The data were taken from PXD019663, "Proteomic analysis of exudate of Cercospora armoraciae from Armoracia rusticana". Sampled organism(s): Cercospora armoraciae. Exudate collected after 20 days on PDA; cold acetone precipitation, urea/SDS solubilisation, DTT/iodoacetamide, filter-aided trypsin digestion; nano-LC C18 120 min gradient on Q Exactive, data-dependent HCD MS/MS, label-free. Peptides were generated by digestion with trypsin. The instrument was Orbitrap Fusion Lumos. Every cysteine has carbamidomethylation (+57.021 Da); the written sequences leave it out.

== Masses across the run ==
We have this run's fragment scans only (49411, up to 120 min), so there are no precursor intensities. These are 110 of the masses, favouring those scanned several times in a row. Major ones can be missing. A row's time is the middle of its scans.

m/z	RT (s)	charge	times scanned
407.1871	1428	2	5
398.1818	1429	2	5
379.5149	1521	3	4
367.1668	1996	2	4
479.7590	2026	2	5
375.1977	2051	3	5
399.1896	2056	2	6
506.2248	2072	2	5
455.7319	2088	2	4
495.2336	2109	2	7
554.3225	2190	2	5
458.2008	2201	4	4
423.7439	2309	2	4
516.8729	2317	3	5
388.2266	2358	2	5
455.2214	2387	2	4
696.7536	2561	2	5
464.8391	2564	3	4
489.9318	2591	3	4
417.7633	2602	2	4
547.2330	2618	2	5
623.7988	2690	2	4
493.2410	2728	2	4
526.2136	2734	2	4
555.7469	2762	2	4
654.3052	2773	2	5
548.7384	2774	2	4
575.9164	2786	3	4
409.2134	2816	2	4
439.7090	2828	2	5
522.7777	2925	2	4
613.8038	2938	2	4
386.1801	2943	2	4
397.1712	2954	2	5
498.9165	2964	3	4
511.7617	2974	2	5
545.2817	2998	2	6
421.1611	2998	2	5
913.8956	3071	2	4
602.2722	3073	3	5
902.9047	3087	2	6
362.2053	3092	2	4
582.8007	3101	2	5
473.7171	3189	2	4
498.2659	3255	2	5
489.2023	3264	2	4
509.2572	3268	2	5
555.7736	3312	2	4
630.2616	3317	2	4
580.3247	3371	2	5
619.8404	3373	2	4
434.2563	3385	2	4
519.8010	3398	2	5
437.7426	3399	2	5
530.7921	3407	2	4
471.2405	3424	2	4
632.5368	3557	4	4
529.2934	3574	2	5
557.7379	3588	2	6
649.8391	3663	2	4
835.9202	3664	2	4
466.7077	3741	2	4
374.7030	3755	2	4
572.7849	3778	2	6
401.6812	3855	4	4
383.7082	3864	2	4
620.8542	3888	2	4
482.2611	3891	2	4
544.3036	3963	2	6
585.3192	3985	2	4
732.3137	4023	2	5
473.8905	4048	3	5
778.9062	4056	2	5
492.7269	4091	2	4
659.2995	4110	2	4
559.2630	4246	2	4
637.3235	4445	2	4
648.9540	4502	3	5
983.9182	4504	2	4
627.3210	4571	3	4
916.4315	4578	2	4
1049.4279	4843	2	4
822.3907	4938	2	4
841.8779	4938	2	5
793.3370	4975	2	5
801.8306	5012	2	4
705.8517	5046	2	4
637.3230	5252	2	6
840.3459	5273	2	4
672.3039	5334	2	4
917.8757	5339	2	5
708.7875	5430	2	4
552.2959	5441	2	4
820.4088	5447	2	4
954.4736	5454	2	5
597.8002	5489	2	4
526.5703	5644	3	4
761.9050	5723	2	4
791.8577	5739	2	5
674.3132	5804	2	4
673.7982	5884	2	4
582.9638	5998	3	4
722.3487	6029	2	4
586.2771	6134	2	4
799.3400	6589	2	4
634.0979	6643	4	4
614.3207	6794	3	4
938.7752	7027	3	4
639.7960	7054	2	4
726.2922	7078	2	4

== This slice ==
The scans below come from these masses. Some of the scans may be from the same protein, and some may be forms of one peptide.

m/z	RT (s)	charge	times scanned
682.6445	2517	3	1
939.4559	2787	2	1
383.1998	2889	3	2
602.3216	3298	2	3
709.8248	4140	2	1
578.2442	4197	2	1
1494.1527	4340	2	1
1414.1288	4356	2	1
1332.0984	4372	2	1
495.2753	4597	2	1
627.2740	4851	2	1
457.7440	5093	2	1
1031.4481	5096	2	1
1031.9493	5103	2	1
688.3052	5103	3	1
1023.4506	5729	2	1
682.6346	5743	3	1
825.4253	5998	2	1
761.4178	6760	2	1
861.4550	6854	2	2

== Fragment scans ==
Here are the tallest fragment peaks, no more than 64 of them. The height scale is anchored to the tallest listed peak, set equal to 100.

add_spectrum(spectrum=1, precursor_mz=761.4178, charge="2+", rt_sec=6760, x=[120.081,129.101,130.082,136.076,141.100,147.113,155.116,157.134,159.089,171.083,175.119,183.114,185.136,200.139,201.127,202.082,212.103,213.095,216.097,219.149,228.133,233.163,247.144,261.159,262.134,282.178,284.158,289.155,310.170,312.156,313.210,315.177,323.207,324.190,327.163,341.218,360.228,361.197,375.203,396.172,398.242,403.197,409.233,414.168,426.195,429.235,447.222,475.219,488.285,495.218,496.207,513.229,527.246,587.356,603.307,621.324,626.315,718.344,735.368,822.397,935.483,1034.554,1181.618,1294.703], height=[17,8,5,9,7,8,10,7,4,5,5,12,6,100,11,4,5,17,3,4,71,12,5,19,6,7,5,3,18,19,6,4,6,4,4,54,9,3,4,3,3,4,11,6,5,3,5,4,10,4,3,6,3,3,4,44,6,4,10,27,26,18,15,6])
Assignments:
- y1, 147.113
- y5, 621.324
- y6, 735.368
- y7, 822.397
- y8, 935.483
- y9, 1034.554
- y10, 1181.618
- y11, 1294.703
- b2, 228.133
- b3, 341.218
- b4, 488.285
- b5, 587.356
- y1-H2O, 129.101
- y5-H2O, 603.307
- y6-NH3, 718.344
- b3-H2O, 323.207
- b3-NH3, 324.190
- a2, 200.139
- int. SN, 202.082
- int. NP, 212.103
- int. FV-CO, 219.149
- int. LF-CO, 233.163
- int. FV, 247.144
- int. LF, 261.159
- int. PDV, 312.156
- int. LFV, 360.228
- int. NPDV, 426.195
- int. PDVY, 475.219
- immonium F, 120.081
- immonium Y, 136.076
Peptide: NILFVISNPDVYK
Estimated confidence: secure, 99%

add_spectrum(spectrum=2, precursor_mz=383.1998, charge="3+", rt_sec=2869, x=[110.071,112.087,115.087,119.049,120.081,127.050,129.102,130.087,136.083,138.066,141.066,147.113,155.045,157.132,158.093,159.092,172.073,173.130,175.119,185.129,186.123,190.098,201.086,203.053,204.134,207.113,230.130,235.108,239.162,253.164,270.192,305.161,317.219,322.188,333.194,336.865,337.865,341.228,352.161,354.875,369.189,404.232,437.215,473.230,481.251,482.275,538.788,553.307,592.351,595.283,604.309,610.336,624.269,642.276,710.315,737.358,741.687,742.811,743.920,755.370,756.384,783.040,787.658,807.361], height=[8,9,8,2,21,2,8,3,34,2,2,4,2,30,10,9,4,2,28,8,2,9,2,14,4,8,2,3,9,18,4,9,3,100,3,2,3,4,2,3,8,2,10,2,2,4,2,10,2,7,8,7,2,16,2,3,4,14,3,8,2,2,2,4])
Assignments:
- y1, 175.119
- y2, 322.188
- y3, 437.215
- y5, 595.283
- y6, 710.315
- y7, 807.361
- y9²⁺, 538.788
- b2, 185.129
- b3, 341.228
- b5, 553.307
- b6, 610.336
- y1-NH3, 158.093
- y2-NH3, 305.161
- y8-H2O²⁺, 473.230
- a2, 157.132
- int. IR, 270.192
- int. RPD, 369.189
- int. IRPD, 482.275
- immonium R-NH3, 112.087
- immonium F, 120.081
Peptide: AIRPDGTDFR
Estimated confidence: secure, 99%

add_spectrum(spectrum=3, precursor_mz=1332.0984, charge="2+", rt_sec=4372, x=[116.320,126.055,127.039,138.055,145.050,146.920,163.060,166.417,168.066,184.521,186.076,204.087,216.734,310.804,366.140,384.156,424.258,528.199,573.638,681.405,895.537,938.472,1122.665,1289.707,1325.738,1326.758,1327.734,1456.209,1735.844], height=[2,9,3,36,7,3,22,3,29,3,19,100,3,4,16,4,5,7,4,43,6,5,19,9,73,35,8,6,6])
Assignments:
- y9, 895.537
- b7, 681.405
- b4-H2O, 424.258
- oxonium HexNAc fragment, 138.055
- oxonium HexNAc-2H2O, 168.066
- oxonium HexNAc-H2O, 186.076
- oxonium HexNAc, 204.087
- oxonium HexHexNAc, 366.140
- oxonium Hex2HexNAc, 528.199
- Y0, 1122.665
- Y1, 1325.738
Peptide: N(+1540.53)LTIPAAGPIR
Estimated confidence: probable, 90%

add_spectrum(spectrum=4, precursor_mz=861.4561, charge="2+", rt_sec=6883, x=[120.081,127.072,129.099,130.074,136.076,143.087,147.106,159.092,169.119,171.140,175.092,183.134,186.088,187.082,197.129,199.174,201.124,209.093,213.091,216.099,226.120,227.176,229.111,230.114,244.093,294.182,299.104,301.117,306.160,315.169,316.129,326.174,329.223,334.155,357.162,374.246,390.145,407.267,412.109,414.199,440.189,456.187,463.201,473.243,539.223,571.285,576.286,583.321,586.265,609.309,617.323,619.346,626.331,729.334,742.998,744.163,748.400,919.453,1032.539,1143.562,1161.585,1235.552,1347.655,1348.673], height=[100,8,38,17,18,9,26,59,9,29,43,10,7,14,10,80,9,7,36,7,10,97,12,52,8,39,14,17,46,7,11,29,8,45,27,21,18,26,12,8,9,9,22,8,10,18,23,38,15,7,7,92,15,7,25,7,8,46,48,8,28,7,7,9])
Assignments:
- y2, 294.182
- y3, 407.267
- y5, 619.346
- y8, 919.453
- y9, 1032.539
- y10, 1161.585
- y11, 1347.655
- b2, 227.176
- b3, 374.246
- y10-H2O, 1143.562
- int. GNE, 301.117
- int. PDL, 326.174
- int. ELGN, 414.199
- int. FWE, 463.201
- int. PDLF, 473.243
- int. LFWE, 576.286
- immonium F, 120.081
- immonium W, 159.092
Peptide: LLFWELGNEPDLFK isolated at M+1
Estimated confidence: secure, 99%

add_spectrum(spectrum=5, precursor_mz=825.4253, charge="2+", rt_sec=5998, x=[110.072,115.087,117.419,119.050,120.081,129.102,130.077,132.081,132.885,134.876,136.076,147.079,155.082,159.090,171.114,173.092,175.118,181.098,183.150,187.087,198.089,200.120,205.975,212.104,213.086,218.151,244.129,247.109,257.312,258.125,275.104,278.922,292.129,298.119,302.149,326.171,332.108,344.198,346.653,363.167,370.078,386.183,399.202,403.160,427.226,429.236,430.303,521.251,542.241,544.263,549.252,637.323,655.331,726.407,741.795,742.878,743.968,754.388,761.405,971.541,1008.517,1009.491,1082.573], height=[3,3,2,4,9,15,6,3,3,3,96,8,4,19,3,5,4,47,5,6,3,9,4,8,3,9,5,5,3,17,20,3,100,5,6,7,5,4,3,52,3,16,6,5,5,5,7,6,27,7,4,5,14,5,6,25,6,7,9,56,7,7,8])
Assignments:
- y2, 218.151
- y4, 430.303
- y7, 761.405
- y9, 971.541
- b2, 292.129
- b3, 363.167
- b4, 549.252
- y1-H2O, 129.102
- y8-NH3²⁺, 429.236
- y10-NH3, 1082.573
- b2-NH3, 275.104
- a4, 521.251
- int. VA, 171.114
- int. AW, 258.125
- int. PID, 326.171
- int. DTD, 332.108
- int. QAW, 386.183
- int. PIDTDL, 655.331
- immonium Y, 136.076
- immonium W, 159.090
Peptide: YQAWQPIDTDLVAK isolated at M+2
Estimated confidence: secure, 99%

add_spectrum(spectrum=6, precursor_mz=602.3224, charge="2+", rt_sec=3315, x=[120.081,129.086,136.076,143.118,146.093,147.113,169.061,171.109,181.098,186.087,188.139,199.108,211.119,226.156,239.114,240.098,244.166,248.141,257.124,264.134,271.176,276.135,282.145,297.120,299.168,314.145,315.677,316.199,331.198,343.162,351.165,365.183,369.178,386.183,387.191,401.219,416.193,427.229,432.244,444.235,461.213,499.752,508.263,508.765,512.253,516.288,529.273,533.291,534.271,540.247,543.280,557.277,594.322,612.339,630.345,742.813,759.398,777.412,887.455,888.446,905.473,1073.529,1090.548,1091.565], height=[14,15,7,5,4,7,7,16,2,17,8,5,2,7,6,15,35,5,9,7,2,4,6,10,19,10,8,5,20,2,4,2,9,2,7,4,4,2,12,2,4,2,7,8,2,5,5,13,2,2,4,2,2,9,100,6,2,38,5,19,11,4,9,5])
Assignments:
- y1, 147.113
- y2, 244.166
- y3, 331.198
- y4, 432.244
- y5, 533.291
- y6, 630.345
- y6²⁺, 315.677
- y7, 777.412
- y8, 905.473
- y10, 1090.548
- b2, 171.109
- b3, 299.168
- b4, 427.229
- y2-H2O, 226.156
- y6-H2O, 612.339
- y7-H2O, 759.398
- y8-H2O, 887.455
- y8-NH3, 888.446
- y8-H2O²⁺, 444.235
- y9-H2O²⁺, 508.263
- y10-NH3, 1073.529
- b3-NH3, 282.145
- b5-NH3, 557.277
- a2, 143.118
- a3, 271.176
- int. PT-H2O, 181.098
- int. GQ, 186.087
- int. PT, 199.108
- int. QF-CO, 248.141
- int. QQ, 257.124
- int. QF, 276.135
- int. GQQ, 314.145
- int. GQQF, 461.213
- immonium F, 120.081
- y9-H2O²⁺+i, 508.765
Peptide: IGQQFPTTSPK
Estimated confidence: secure, 99%

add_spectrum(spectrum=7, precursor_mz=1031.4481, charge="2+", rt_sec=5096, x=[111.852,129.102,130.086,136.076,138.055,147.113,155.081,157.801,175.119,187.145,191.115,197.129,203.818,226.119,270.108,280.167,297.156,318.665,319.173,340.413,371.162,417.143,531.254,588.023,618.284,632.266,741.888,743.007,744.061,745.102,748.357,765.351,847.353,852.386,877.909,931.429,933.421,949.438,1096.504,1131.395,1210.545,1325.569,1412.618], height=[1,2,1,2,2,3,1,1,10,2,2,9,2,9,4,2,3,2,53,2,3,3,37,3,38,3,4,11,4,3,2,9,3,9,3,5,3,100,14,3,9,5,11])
Assignments:
- y1, 175.119
- y3, 319.173
- y5, 531.254
- y6, 618.284
- y7, 765.351
- y8, 852.386
- y9, 949.438
- y10, 1096.504
- y11, 1210.545
- y12, 1325.569
- y13, 1412.618
- y9-H2O, 931.429
- b2-H2O, 197.129
- a2, 187.145
- int. PDG, 270.108
Peptide: LTEGTM(+15.99)SDNFPSFSPDGSR isolated at M+1
Estimated confidence: secure, 99%

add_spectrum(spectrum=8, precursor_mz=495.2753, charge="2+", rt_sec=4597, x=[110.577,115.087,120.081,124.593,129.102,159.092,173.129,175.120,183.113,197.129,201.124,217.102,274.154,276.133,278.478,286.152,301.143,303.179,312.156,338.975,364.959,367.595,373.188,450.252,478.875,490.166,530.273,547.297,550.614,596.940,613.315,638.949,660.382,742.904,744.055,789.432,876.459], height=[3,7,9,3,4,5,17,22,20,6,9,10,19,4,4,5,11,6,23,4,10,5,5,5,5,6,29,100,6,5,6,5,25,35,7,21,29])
Assignments:
- y1, 175.120
- y2, 303.179
- y3, 450.252
- y4, 547.297
- y4²⁺, 274.154
- y5, 660.382
- y6, 789.432
- y7, 876.459
- b2, 201.124
- y2-NH3, 286.152
- y4-NH3, 530.273
- b2-H2O, 183.113
- b3-H2O, 312.156
- a2, 173.129
- int. PFQ, 373.188
- immonium F, 120.081
Peptide: LSELPFQR
Estimated confidence: secure, 99%

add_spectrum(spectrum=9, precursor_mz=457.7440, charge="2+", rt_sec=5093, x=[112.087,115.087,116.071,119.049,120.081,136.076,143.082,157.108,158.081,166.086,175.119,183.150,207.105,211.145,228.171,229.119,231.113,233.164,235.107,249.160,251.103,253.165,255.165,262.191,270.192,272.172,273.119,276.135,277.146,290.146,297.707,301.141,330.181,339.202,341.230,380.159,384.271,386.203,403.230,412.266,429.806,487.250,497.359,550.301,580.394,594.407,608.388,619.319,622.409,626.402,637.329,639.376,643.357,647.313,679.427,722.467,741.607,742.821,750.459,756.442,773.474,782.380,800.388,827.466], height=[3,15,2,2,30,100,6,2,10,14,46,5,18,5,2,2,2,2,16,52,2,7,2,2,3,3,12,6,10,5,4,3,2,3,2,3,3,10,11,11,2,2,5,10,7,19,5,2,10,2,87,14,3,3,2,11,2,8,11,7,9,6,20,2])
Assignments:
- y1, 175.119
- y2, 290.146
- y3, 403.230
- y4, 550.301
- y5, 637.329
- y6, 800.388
- y1-H2O, 157.108
- y2-NH3, 273.119
- y3-NH3, 386.203
- y5-H2O, 619.319
- y6-H2O, 782.380
- a2, 249.160
- int. LD, 229.119
- int. SF, 235.107
- int. YS, 251.103
- immonium R-NH3, 112.087
- immonium F, 120.081
- immonium Y, 136.076
Peptide: LYSFLDR isolated at M+1
Estimated confidence: secure, 99%

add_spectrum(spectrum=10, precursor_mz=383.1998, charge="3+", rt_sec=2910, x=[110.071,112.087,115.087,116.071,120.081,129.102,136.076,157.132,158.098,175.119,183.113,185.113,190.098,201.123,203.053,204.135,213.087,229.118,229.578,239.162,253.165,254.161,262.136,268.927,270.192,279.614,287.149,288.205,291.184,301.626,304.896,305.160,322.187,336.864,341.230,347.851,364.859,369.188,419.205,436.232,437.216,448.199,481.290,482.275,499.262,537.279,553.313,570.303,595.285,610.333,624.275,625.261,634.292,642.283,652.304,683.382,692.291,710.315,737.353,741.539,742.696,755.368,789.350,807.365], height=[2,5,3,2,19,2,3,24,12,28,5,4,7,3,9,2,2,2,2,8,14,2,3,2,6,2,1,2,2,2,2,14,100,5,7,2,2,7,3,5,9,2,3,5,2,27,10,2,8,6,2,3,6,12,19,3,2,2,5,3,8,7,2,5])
Same precursor as scan 2. Shared peaks include that scan's b5, b6, y1, y2, y3, y5, y6 and y7.
Assignments:
- y1, 175.119
- y2, 322.187
- y3, 437.216
- y5, 595.285
- y6, 710.315
- y7, 807.365
- b3, 341.230
- b5, 553.313
- b6, 610.333
- y2-NH3, 305.160
- y3-H2O, 419.205
- y7-H2O, 789.350
- a2, 157.132
- int. PD, 213.087
- int. RP, 254.161
- int. IR, 270.192
- int. RPD, 369.188
- int. IRPD, 482.275
- immonium R-NH3, 112.087
- immonium F, 120.081
Peptide: AIRPDGTDFR
Estimated confidence: secure, 99%

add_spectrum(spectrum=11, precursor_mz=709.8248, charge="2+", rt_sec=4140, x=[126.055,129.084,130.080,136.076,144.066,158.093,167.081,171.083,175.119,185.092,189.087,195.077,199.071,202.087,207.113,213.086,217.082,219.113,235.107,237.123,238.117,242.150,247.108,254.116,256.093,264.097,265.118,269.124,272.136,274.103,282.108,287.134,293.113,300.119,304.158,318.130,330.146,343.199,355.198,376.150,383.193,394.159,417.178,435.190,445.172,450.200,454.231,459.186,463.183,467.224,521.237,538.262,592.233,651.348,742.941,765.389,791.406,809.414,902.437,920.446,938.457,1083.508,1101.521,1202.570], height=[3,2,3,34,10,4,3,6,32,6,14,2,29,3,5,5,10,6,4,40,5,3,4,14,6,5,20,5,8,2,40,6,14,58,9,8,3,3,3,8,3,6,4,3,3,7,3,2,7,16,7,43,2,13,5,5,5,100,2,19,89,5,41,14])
Assignments:
- y1, 175.119
- y2, 304.158
- y3, 467.224
- y4, 538.262
- y5, 651.348
- y7, 809.414
- y8, 938.457
- y9, 1101.521
- y10, 1202.570
- b2, 217.082
- b3, 318.130
- y1-NH3, 158.093
- y2-NH3, 287.134
- y3-NH3, 450.200
- y4-NH3, 521.237
- y7-H2O, 791.406
- y8-H2O, 920.446
- y9-H2O, 1083.508
- b2-H2O, 199.071
- b3-H2O, 300.119
- b4-H2O, 463.183
- a2, 189.087
- int. AY-CO, 207.113
- int. AY, 235.107
- int. TY-CO, 237.123
- int. GIA, 242.150
- int. TY-H2O, 247.108
- int. TY, 265.118
- int. YE, 293.113
- int. TGIA, 343.199
- int. TYE-H2O, 376.150
- int. TYE, 394.159
- immonium Y, 136.076
Peptide: DTTYETGIAYER
Estimated confidence: secure, 99%

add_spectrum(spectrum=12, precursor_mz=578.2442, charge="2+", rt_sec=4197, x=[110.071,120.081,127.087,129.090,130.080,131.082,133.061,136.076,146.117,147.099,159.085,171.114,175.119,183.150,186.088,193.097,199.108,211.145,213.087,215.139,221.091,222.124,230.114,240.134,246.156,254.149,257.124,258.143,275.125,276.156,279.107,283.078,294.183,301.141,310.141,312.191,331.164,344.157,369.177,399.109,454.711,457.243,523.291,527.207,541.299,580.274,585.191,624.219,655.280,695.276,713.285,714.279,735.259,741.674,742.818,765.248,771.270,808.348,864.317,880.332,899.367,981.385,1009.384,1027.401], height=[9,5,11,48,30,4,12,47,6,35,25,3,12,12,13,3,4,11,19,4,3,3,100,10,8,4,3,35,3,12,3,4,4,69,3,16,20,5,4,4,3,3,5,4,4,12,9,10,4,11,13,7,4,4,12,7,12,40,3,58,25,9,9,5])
Assignments:
- y2, 276.156
- y4, 527.207
- y5, 713.285
- y6, 899.367
- b3, 257.124
- b7, 880.332
- b8, 1009.384
- y2-H2O, 258.143
- y5-H2O, 695.276
- a8, 981.385
Peptide: AGQWWNDEK with a sodium ion in place of a proton (+21.982 Da); the site is not settled
Estimated confidence: probable, 90%

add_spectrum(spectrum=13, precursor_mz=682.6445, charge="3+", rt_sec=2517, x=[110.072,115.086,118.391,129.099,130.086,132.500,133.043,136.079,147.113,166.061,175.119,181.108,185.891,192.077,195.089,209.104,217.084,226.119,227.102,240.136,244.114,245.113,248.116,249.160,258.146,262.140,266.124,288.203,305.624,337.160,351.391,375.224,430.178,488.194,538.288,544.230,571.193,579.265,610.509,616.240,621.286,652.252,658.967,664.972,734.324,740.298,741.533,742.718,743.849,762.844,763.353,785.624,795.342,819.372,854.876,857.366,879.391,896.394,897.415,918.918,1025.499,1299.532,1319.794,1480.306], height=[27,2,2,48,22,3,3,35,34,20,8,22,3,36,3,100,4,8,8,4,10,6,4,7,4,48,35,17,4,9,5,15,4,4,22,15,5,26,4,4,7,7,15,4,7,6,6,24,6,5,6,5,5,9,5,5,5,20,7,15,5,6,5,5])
Assignments:
- y1, 147.113
- y2, 262.140
- y3, 375.224
- y4, 538.288
- y7, 896.394
- y15²⁺, 819.372
- y16²⁺, 854.876
- y18²⁺, 918.918
- b2, 209.104
- b3, 266.124
- b4, 337.160
- b8, 579.265
- y1-NH3, 130.086
- y2-NH3, 245.113
- b3-H2O, 248.116
- a2, 181.108
- int. HG, 195.089
- int. ES, 217.084
- int. PE, 227.102
- int. EK-H2O, 240.136
- int. EK, 258.146
- immonium H, 110.072
Peptide: AHGAAGGGPESEKNEDYLDK isolated at M+1
Estimated confidence: secure, 99%

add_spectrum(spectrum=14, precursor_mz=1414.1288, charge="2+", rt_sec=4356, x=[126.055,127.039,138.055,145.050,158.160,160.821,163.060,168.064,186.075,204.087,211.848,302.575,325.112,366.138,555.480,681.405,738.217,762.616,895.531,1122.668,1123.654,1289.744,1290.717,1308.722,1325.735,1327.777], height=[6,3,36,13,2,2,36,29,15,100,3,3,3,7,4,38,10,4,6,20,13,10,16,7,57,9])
Assignments:
- y9, 895.531
- b7, 681.405
- oxonium HexNAc fragment, 138.055
- oxonium HexNAc-2H2O, 168.064
- oxonium HexNAc-H2O, 186.075
- oxonium HexNAc, 204.087
- oxonium HexHexNAc, 366.138
- Y0, 1122.668
- Y1, 1325.735
Peptide: N(+1702.58)LTIPAAGPIR isolated at M+2
Estimated confidence: probable, 90%

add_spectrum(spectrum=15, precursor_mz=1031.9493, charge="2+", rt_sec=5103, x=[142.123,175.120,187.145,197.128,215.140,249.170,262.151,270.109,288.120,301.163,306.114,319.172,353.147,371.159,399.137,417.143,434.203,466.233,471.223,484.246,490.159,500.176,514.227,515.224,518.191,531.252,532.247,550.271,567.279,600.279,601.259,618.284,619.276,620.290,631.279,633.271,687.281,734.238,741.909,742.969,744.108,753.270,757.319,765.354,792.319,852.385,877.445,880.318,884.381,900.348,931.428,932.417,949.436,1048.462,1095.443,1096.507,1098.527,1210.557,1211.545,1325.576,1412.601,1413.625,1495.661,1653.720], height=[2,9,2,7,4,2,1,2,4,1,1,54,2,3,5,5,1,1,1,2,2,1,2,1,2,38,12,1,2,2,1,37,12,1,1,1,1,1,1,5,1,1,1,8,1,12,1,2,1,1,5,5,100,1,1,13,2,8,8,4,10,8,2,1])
Assignments:
- y1, 175.120
- y2, 262.151
- y3, 319.172
- y4, 434.203
- y5, 531.252
- y6, 618.284
- y7, 765.354
- y8, 852.385
- y9, 949.436
- y10, 1096.507
- y11, 1210.557
- y12, 1325.576
- y13, 1412.601
- b2, 215.140
- y3-H2O, 301.163
- y5-NH3, 514.227
- y6-H2O, 600.279
- y6-NH3, 601.259
- y9-H2O, 931.428
- y9-NH3, 932.417
- y16-CH4SO, 1653.720
- b2-H2O, 197.128
- b6-H2O, 631.279
- b10-CH4SO, 1048.462
- a2, 187.145
- int. PDG, 270.109
- int. TEG, 288.120
- int. GTM(+15.99), 306.114
Peptide: LTEGTM(+15.99)SDNFPSFSPDGSR isolated at M+2
Estimated confidence: secure, 99%

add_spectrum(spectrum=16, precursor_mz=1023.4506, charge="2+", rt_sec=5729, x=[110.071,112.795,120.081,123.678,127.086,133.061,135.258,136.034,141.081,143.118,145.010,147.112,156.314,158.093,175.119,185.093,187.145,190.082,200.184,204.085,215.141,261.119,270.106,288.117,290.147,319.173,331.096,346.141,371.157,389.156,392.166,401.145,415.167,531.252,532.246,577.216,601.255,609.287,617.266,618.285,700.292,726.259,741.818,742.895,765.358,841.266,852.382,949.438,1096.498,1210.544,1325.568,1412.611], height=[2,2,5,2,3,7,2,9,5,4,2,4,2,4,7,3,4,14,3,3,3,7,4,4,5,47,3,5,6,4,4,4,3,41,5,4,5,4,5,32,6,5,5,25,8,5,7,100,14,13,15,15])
Assignments:
- y1, 175.119
- y3, 319.173
- y5, 531.252
- y6, 618.285
- y7, 765.358
- y8, 852.382
- y9, 949.438
- y10, 1096.498
- y11, 1210.544
- y12, 1325.568
- y13, 1412.611
- b2, 215.141
- y1-NH3, 158.093
- y6-NH3, 601.255
- a2, 187.145
- int. PS, 185.093
- int. PDG, 270.106
- int. TEG, 288.117
- immonium F, 120.081
Peptide: LTEGTMSDNFPSFSPDGSR isolated at M+1
Estimated confidence: secure, 99%

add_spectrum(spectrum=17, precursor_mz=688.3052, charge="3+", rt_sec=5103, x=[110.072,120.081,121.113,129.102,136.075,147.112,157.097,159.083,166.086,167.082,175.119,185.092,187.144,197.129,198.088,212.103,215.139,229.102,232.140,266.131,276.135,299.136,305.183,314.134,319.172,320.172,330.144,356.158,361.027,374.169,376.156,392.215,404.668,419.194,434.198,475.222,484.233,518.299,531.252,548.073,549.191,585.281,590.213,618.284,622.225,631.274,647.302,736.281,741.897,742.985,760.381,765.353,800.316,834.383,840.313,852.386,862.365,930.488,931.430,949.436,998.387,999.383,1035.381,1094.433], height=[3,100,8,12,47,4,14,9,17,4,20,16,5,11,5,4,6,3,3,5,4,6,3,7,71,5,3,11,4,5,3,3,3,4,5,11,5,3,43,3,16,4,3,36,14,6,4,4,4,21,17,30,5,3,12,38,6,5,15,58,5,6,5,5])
Assignments:
- y1, 175.119
- y3, 319.172
- y4, 434.198
- y5, 531.252
- y5²⁺, 266.131
- y6, 618.284
- y7, 765.353
- y8, 852.386
- y9, 949.436
- y9²⁺, 475.222
- b2, 215.139
- y9-H2O, 931.430
- b2-H2O, 197.129
- b6-H2O, 631.274
- a2, 187.144
- int. PS-CO, 157.097
- int. PS-H2O, 167.082
- int. PS, 185.092
- int. PSFS, 419.194
- immonium F, 120.081
Peptide: LTEGTM(+15.99)SDNFPSFSPDGSR isolated at M+2
Estimated confidence: secure, 98%

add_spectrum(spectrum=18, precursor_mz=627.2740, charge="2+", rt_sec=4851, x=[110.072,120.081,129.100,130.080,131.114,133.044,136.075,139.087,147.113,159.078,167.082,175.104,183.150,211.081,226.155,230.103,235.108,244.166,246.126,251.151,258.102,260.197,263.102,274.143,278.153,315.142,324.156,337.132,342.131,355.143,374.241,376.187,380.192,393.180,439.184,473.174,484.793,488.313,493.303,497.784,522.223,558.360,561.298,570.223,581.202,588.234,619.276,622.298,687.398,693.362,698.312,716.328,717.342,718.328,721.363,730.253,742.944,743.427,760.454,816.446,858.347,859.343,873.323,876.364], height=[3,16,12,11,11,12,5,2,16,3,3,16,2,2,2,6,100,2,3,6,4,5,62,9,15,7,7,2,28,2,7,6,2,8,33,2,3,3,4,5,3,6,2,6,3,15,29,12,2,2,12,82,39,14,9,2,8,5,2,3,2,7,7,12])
Assignments:
- y1, 147.113
- y2, 278.153
- y3, 393.180
- y4, 522.223
- y5, 619.276
- y6, 716.328
- y7, 876.364
- b2, 263.102
- b3, 376.187
- y6-H2O, 698.312
- y7-H2O, 858.347
- a2, 235.108
- int. PPE, 324.156
- int. PED, 342.131
- int. CPP, 355.143
- int. PPED, 439.184
- int. PPEDM, 570.223
- immonium F, 120.081
- immonium C(cam), 133.044
- y7-H2O+i, 859.343
Peptide: DFICPPEDMK isolated at M+2
Estimated confidence: secure, 99%

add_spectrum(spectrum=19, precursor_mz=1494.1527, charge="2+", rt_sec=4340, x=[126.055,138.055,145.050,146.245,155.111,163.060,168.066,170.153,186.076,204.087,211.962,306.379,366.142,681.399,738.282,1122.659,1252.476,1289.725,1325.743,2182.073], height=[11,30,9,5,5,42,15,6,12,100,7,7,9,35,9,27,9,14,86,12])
Assignments: none made
Peptide: none found

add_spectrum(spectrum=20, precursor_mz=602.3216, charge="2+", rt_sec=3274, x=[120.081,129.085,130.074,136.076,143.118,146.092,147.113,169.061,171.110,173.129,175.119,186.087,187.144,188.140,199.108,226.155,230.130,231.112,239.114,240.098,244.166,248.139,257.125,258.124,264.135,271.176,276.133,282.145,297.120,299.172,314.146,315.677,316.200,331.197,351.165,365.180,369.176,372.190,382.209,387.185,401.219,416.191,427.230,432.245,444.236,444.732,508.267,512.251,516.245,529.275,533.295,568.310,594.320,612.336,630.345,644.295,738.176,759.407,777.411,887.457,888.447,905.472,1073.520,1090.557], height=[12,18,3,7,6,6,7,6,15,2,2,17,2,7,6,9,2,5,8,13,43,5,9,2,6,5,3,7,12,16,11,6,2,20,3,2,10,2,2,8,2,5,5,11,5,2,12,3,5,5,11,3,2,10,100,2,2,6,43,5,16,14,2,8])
Same precursor as scan 6. Recurring here: scan 6's y3, y4, y5, y6, y6²⁺, y7, y8 and y10.
Assignments:
- y1, 147.113
- y2, 244.166
- y3, 331.197
- y4, 432.245
- y5, 533.295
- y6, 630.345
- y6²⁺, 315.677
- y7, 777.411
- y8, 905.472
- y10, 1090.557
- b2, 171.110
- b3, 299.172
- b4, 427.230
- y2-H2O, 226.155
- y6-H2O, 612.336
- y7-H2O, 759.407
- y8-H2O, 887.457
- y8-NH3, 888.447
- y8-H2O²⁺, 444.236
- y9-H2O²⁺, 508.267
- y10-NH3, 1073.520
- b3-NH3, 282.145
- a2, 143.118
- a3, 271.176
- int. GQ, 186.087
- int. PT, 199.108
- int. QF-CO, 248.139
- int. QQ, 257.125
- int. QF, 276.133
- int. GQQ, 314.146
- int. PTTS, 387.185
- immonium F, 120.081
Peptide: IGQQFPTTSPK
Estimated confidence: secure, 99%

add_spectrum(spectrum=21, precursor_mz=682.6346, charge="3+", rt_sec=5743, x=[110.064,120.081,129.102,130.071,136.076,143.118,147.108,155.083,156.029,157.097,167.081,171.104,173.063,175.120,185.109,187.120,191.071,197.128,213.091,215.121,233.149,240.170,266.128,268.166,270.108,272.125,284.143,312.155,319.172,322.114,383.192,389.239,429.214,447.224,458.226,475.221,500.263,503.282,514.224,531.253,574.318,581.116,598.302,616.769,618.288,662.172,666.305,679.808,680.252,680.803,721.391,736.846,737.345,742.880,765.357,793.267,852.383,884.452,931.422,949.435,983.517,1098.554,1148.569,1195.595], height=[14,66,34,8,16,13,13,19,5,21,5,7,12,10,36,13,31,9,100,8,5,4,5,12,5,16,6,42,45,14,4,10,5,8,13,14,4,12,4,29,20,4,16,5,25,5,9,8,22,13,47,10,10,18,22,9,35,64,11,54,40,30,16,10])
Assignments:
- y1, 175.120
- y3, 319.172
- y5, 531.253
- y5²⁺, 266.128
- y6, 618.288
- y7, 765.357
- y8, 852.383
- y9, 949.435
- y9²⁺, 475.221
- y5-NH3, 514.224
- y9-H2O, 931.422
- b2-H2O, 197.128
- b4-H2O, 383.192
- int. PDG, 270.108
- immonium F, 120.081
Peptide: LTEGTMSDNFPSFSPDGSR isolated at M+1
Estimated confidence: probable, 90%

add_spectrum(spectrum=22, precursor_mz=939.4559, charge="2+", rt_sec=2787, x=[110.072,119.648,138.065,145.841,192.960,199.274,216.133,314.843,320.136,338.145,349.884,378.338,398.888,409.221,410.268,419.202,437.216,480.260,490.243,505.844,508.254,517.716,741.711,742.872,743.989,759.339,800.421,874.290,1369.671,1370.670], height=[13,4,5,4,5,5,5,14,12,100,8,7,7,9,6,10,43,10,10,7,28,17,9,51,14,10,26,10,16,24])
Assignments:
- y7, 800.421
- y13, 1369.671
- b3, 338.145
- b4, 437.216
- b5, 508.254
- b3-H2O, 320.136
- b4-H2O, 419.202
- b5-H2O, 490.243
- a4, 409.221
- a5, 480.260
- immonium H, 110.072
- y13+i, 1370.670
Peptide: EAHVAPEASANPEAVQEK isolated at M+1
Estimated confidence: uncertain, 60%

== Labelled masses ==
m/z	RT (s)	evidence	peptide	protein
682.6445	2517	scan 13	AHGAAGGGPESEKNEDYLDK isolated at M+1	DNA damage-responsive protein 48 (A0A9P3FMQ0)
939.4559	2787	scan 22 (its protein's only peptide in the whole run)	EAHVAPEASANPEAVQEK isolated at M+1 (uncertain)	AMP-activated protein kinase glycogen-binding domain-containing protein (A0A9P3FH01), if the peptide is right (rests on one peptide)
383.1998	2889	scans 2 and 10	AIRPDGTDFR	Uncharacterized protein (A0A9P3CDR4)
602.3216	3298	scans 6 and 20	IGQQFPTTSPK	Uncharacterized protein (A0A9P3CDR4)
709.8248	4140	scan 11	DTTYETGIAYER	Chitin-binding type-2 domain-containing protein (A0A9P3CET7)
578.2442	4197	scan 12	AGQWWNDEK with a sodium ion in place of a proton (+21.982 Da) (unlocalised)	Chitin-binding type-2 domain-containing protein (A0A9P3CET7)
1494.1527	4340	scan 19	unassigned	-
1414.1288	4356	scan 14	N(+1702.58)LTIPAAGPIR isolated at M+2	Uncharacterized protein (A0A9P3CDR4)
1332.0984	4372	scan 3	N(+1540.53)LTIPAAGPIR	Uncharacterized protein (A0A9P3CDR4)
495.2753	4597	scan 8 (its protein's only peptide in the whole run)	LSELPFQR	Nuclear transport factor 2 (A0A9P3C843) (rests on one peptide)
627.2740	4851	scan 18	DFICPPEDMK isolated at M+2	Chitin-binding type-2 domain-containing protein (A0A9P3CET7)
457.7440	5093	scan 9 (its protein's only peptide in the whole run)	LYSFLDR isolated at M+1	Large ribosomal subunit protein uL15/eL18 domain-containing protein (A0A9P3CXX1) (rests on one peptide)
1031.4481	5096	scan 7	LTEGTM(+15.99)SDNFPSFSPDGSR isolated at M+1	Uncharacterized protein (A0A9P3CDR4)
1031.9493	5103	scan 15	LTEGTM(+15.99)SDNFPSFSPDGSR isolated at M+2	Uncharacterized protein (A0A9P3CDR4)
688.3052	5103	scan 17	LTEGTM(+15.99)SDNFPSFSPDGSR isolated at M+2	Uncharacterized protein (A0A9P3CDR4)
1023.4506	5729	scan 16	LTEGTMSDNFPSFSPDGSR isolated at M+1	Uncharacterized protein (A0A9P3CDR4)
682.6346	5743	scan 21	LTEGTMSDNFPSFSPDGSR isolated at M+1	Uncharacterized protein (A0A9P3CDR4)
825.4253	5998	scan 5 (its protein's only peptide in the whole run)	YQAWQPIDTDLVAK isolated at M+2	Beta-glucuronidase C-terminal domain-containing protein (A0A9P3FLM7) (rests on one peptide)
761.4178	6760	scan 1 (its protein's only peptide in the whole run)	NILFVISNPDVYK	Nascent polypeptide-associated complex subunit alpha (A0A9P3CCY3) (rests on one peptide)
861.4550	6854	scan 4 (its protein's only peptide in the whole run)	LLFWELGNEPDLFK isolated at M+1	Beta-glucuronidase C-terminal domain-containing protein (A0A9P3FLM7) (rests on one peptide)

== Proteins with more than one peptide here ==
- Scans 2, 3, 6, 7, 10, 14, 15, 16, 17, 20 and 21: 4 peptides of Uncharacterized protein (CKM354_000437600, A0A9P3CDR4, Cercospora kikuchii). These scans cover residues 243-252, 378-388, 420-430 and 533-551 of its 613 residues.
- Scans 4 and 5: 2 peptides of Beta-glucuronidase C-terminal domain-containing protein (CKM354_001225500, A0A9P3FLM7, Cercospora kikuchii). These scans cover residues 177-190 and 368-381 of its 538 residues.
- Scans 11, 12 and 18: 3 peptides of Chitin-binding type-2 domain-containing protein (CKM354_000084000, A0A9P3CET7, Cercospora kikuchii). These scans cover residues 31-40, 68-79 and 83-91 of its 134 residues.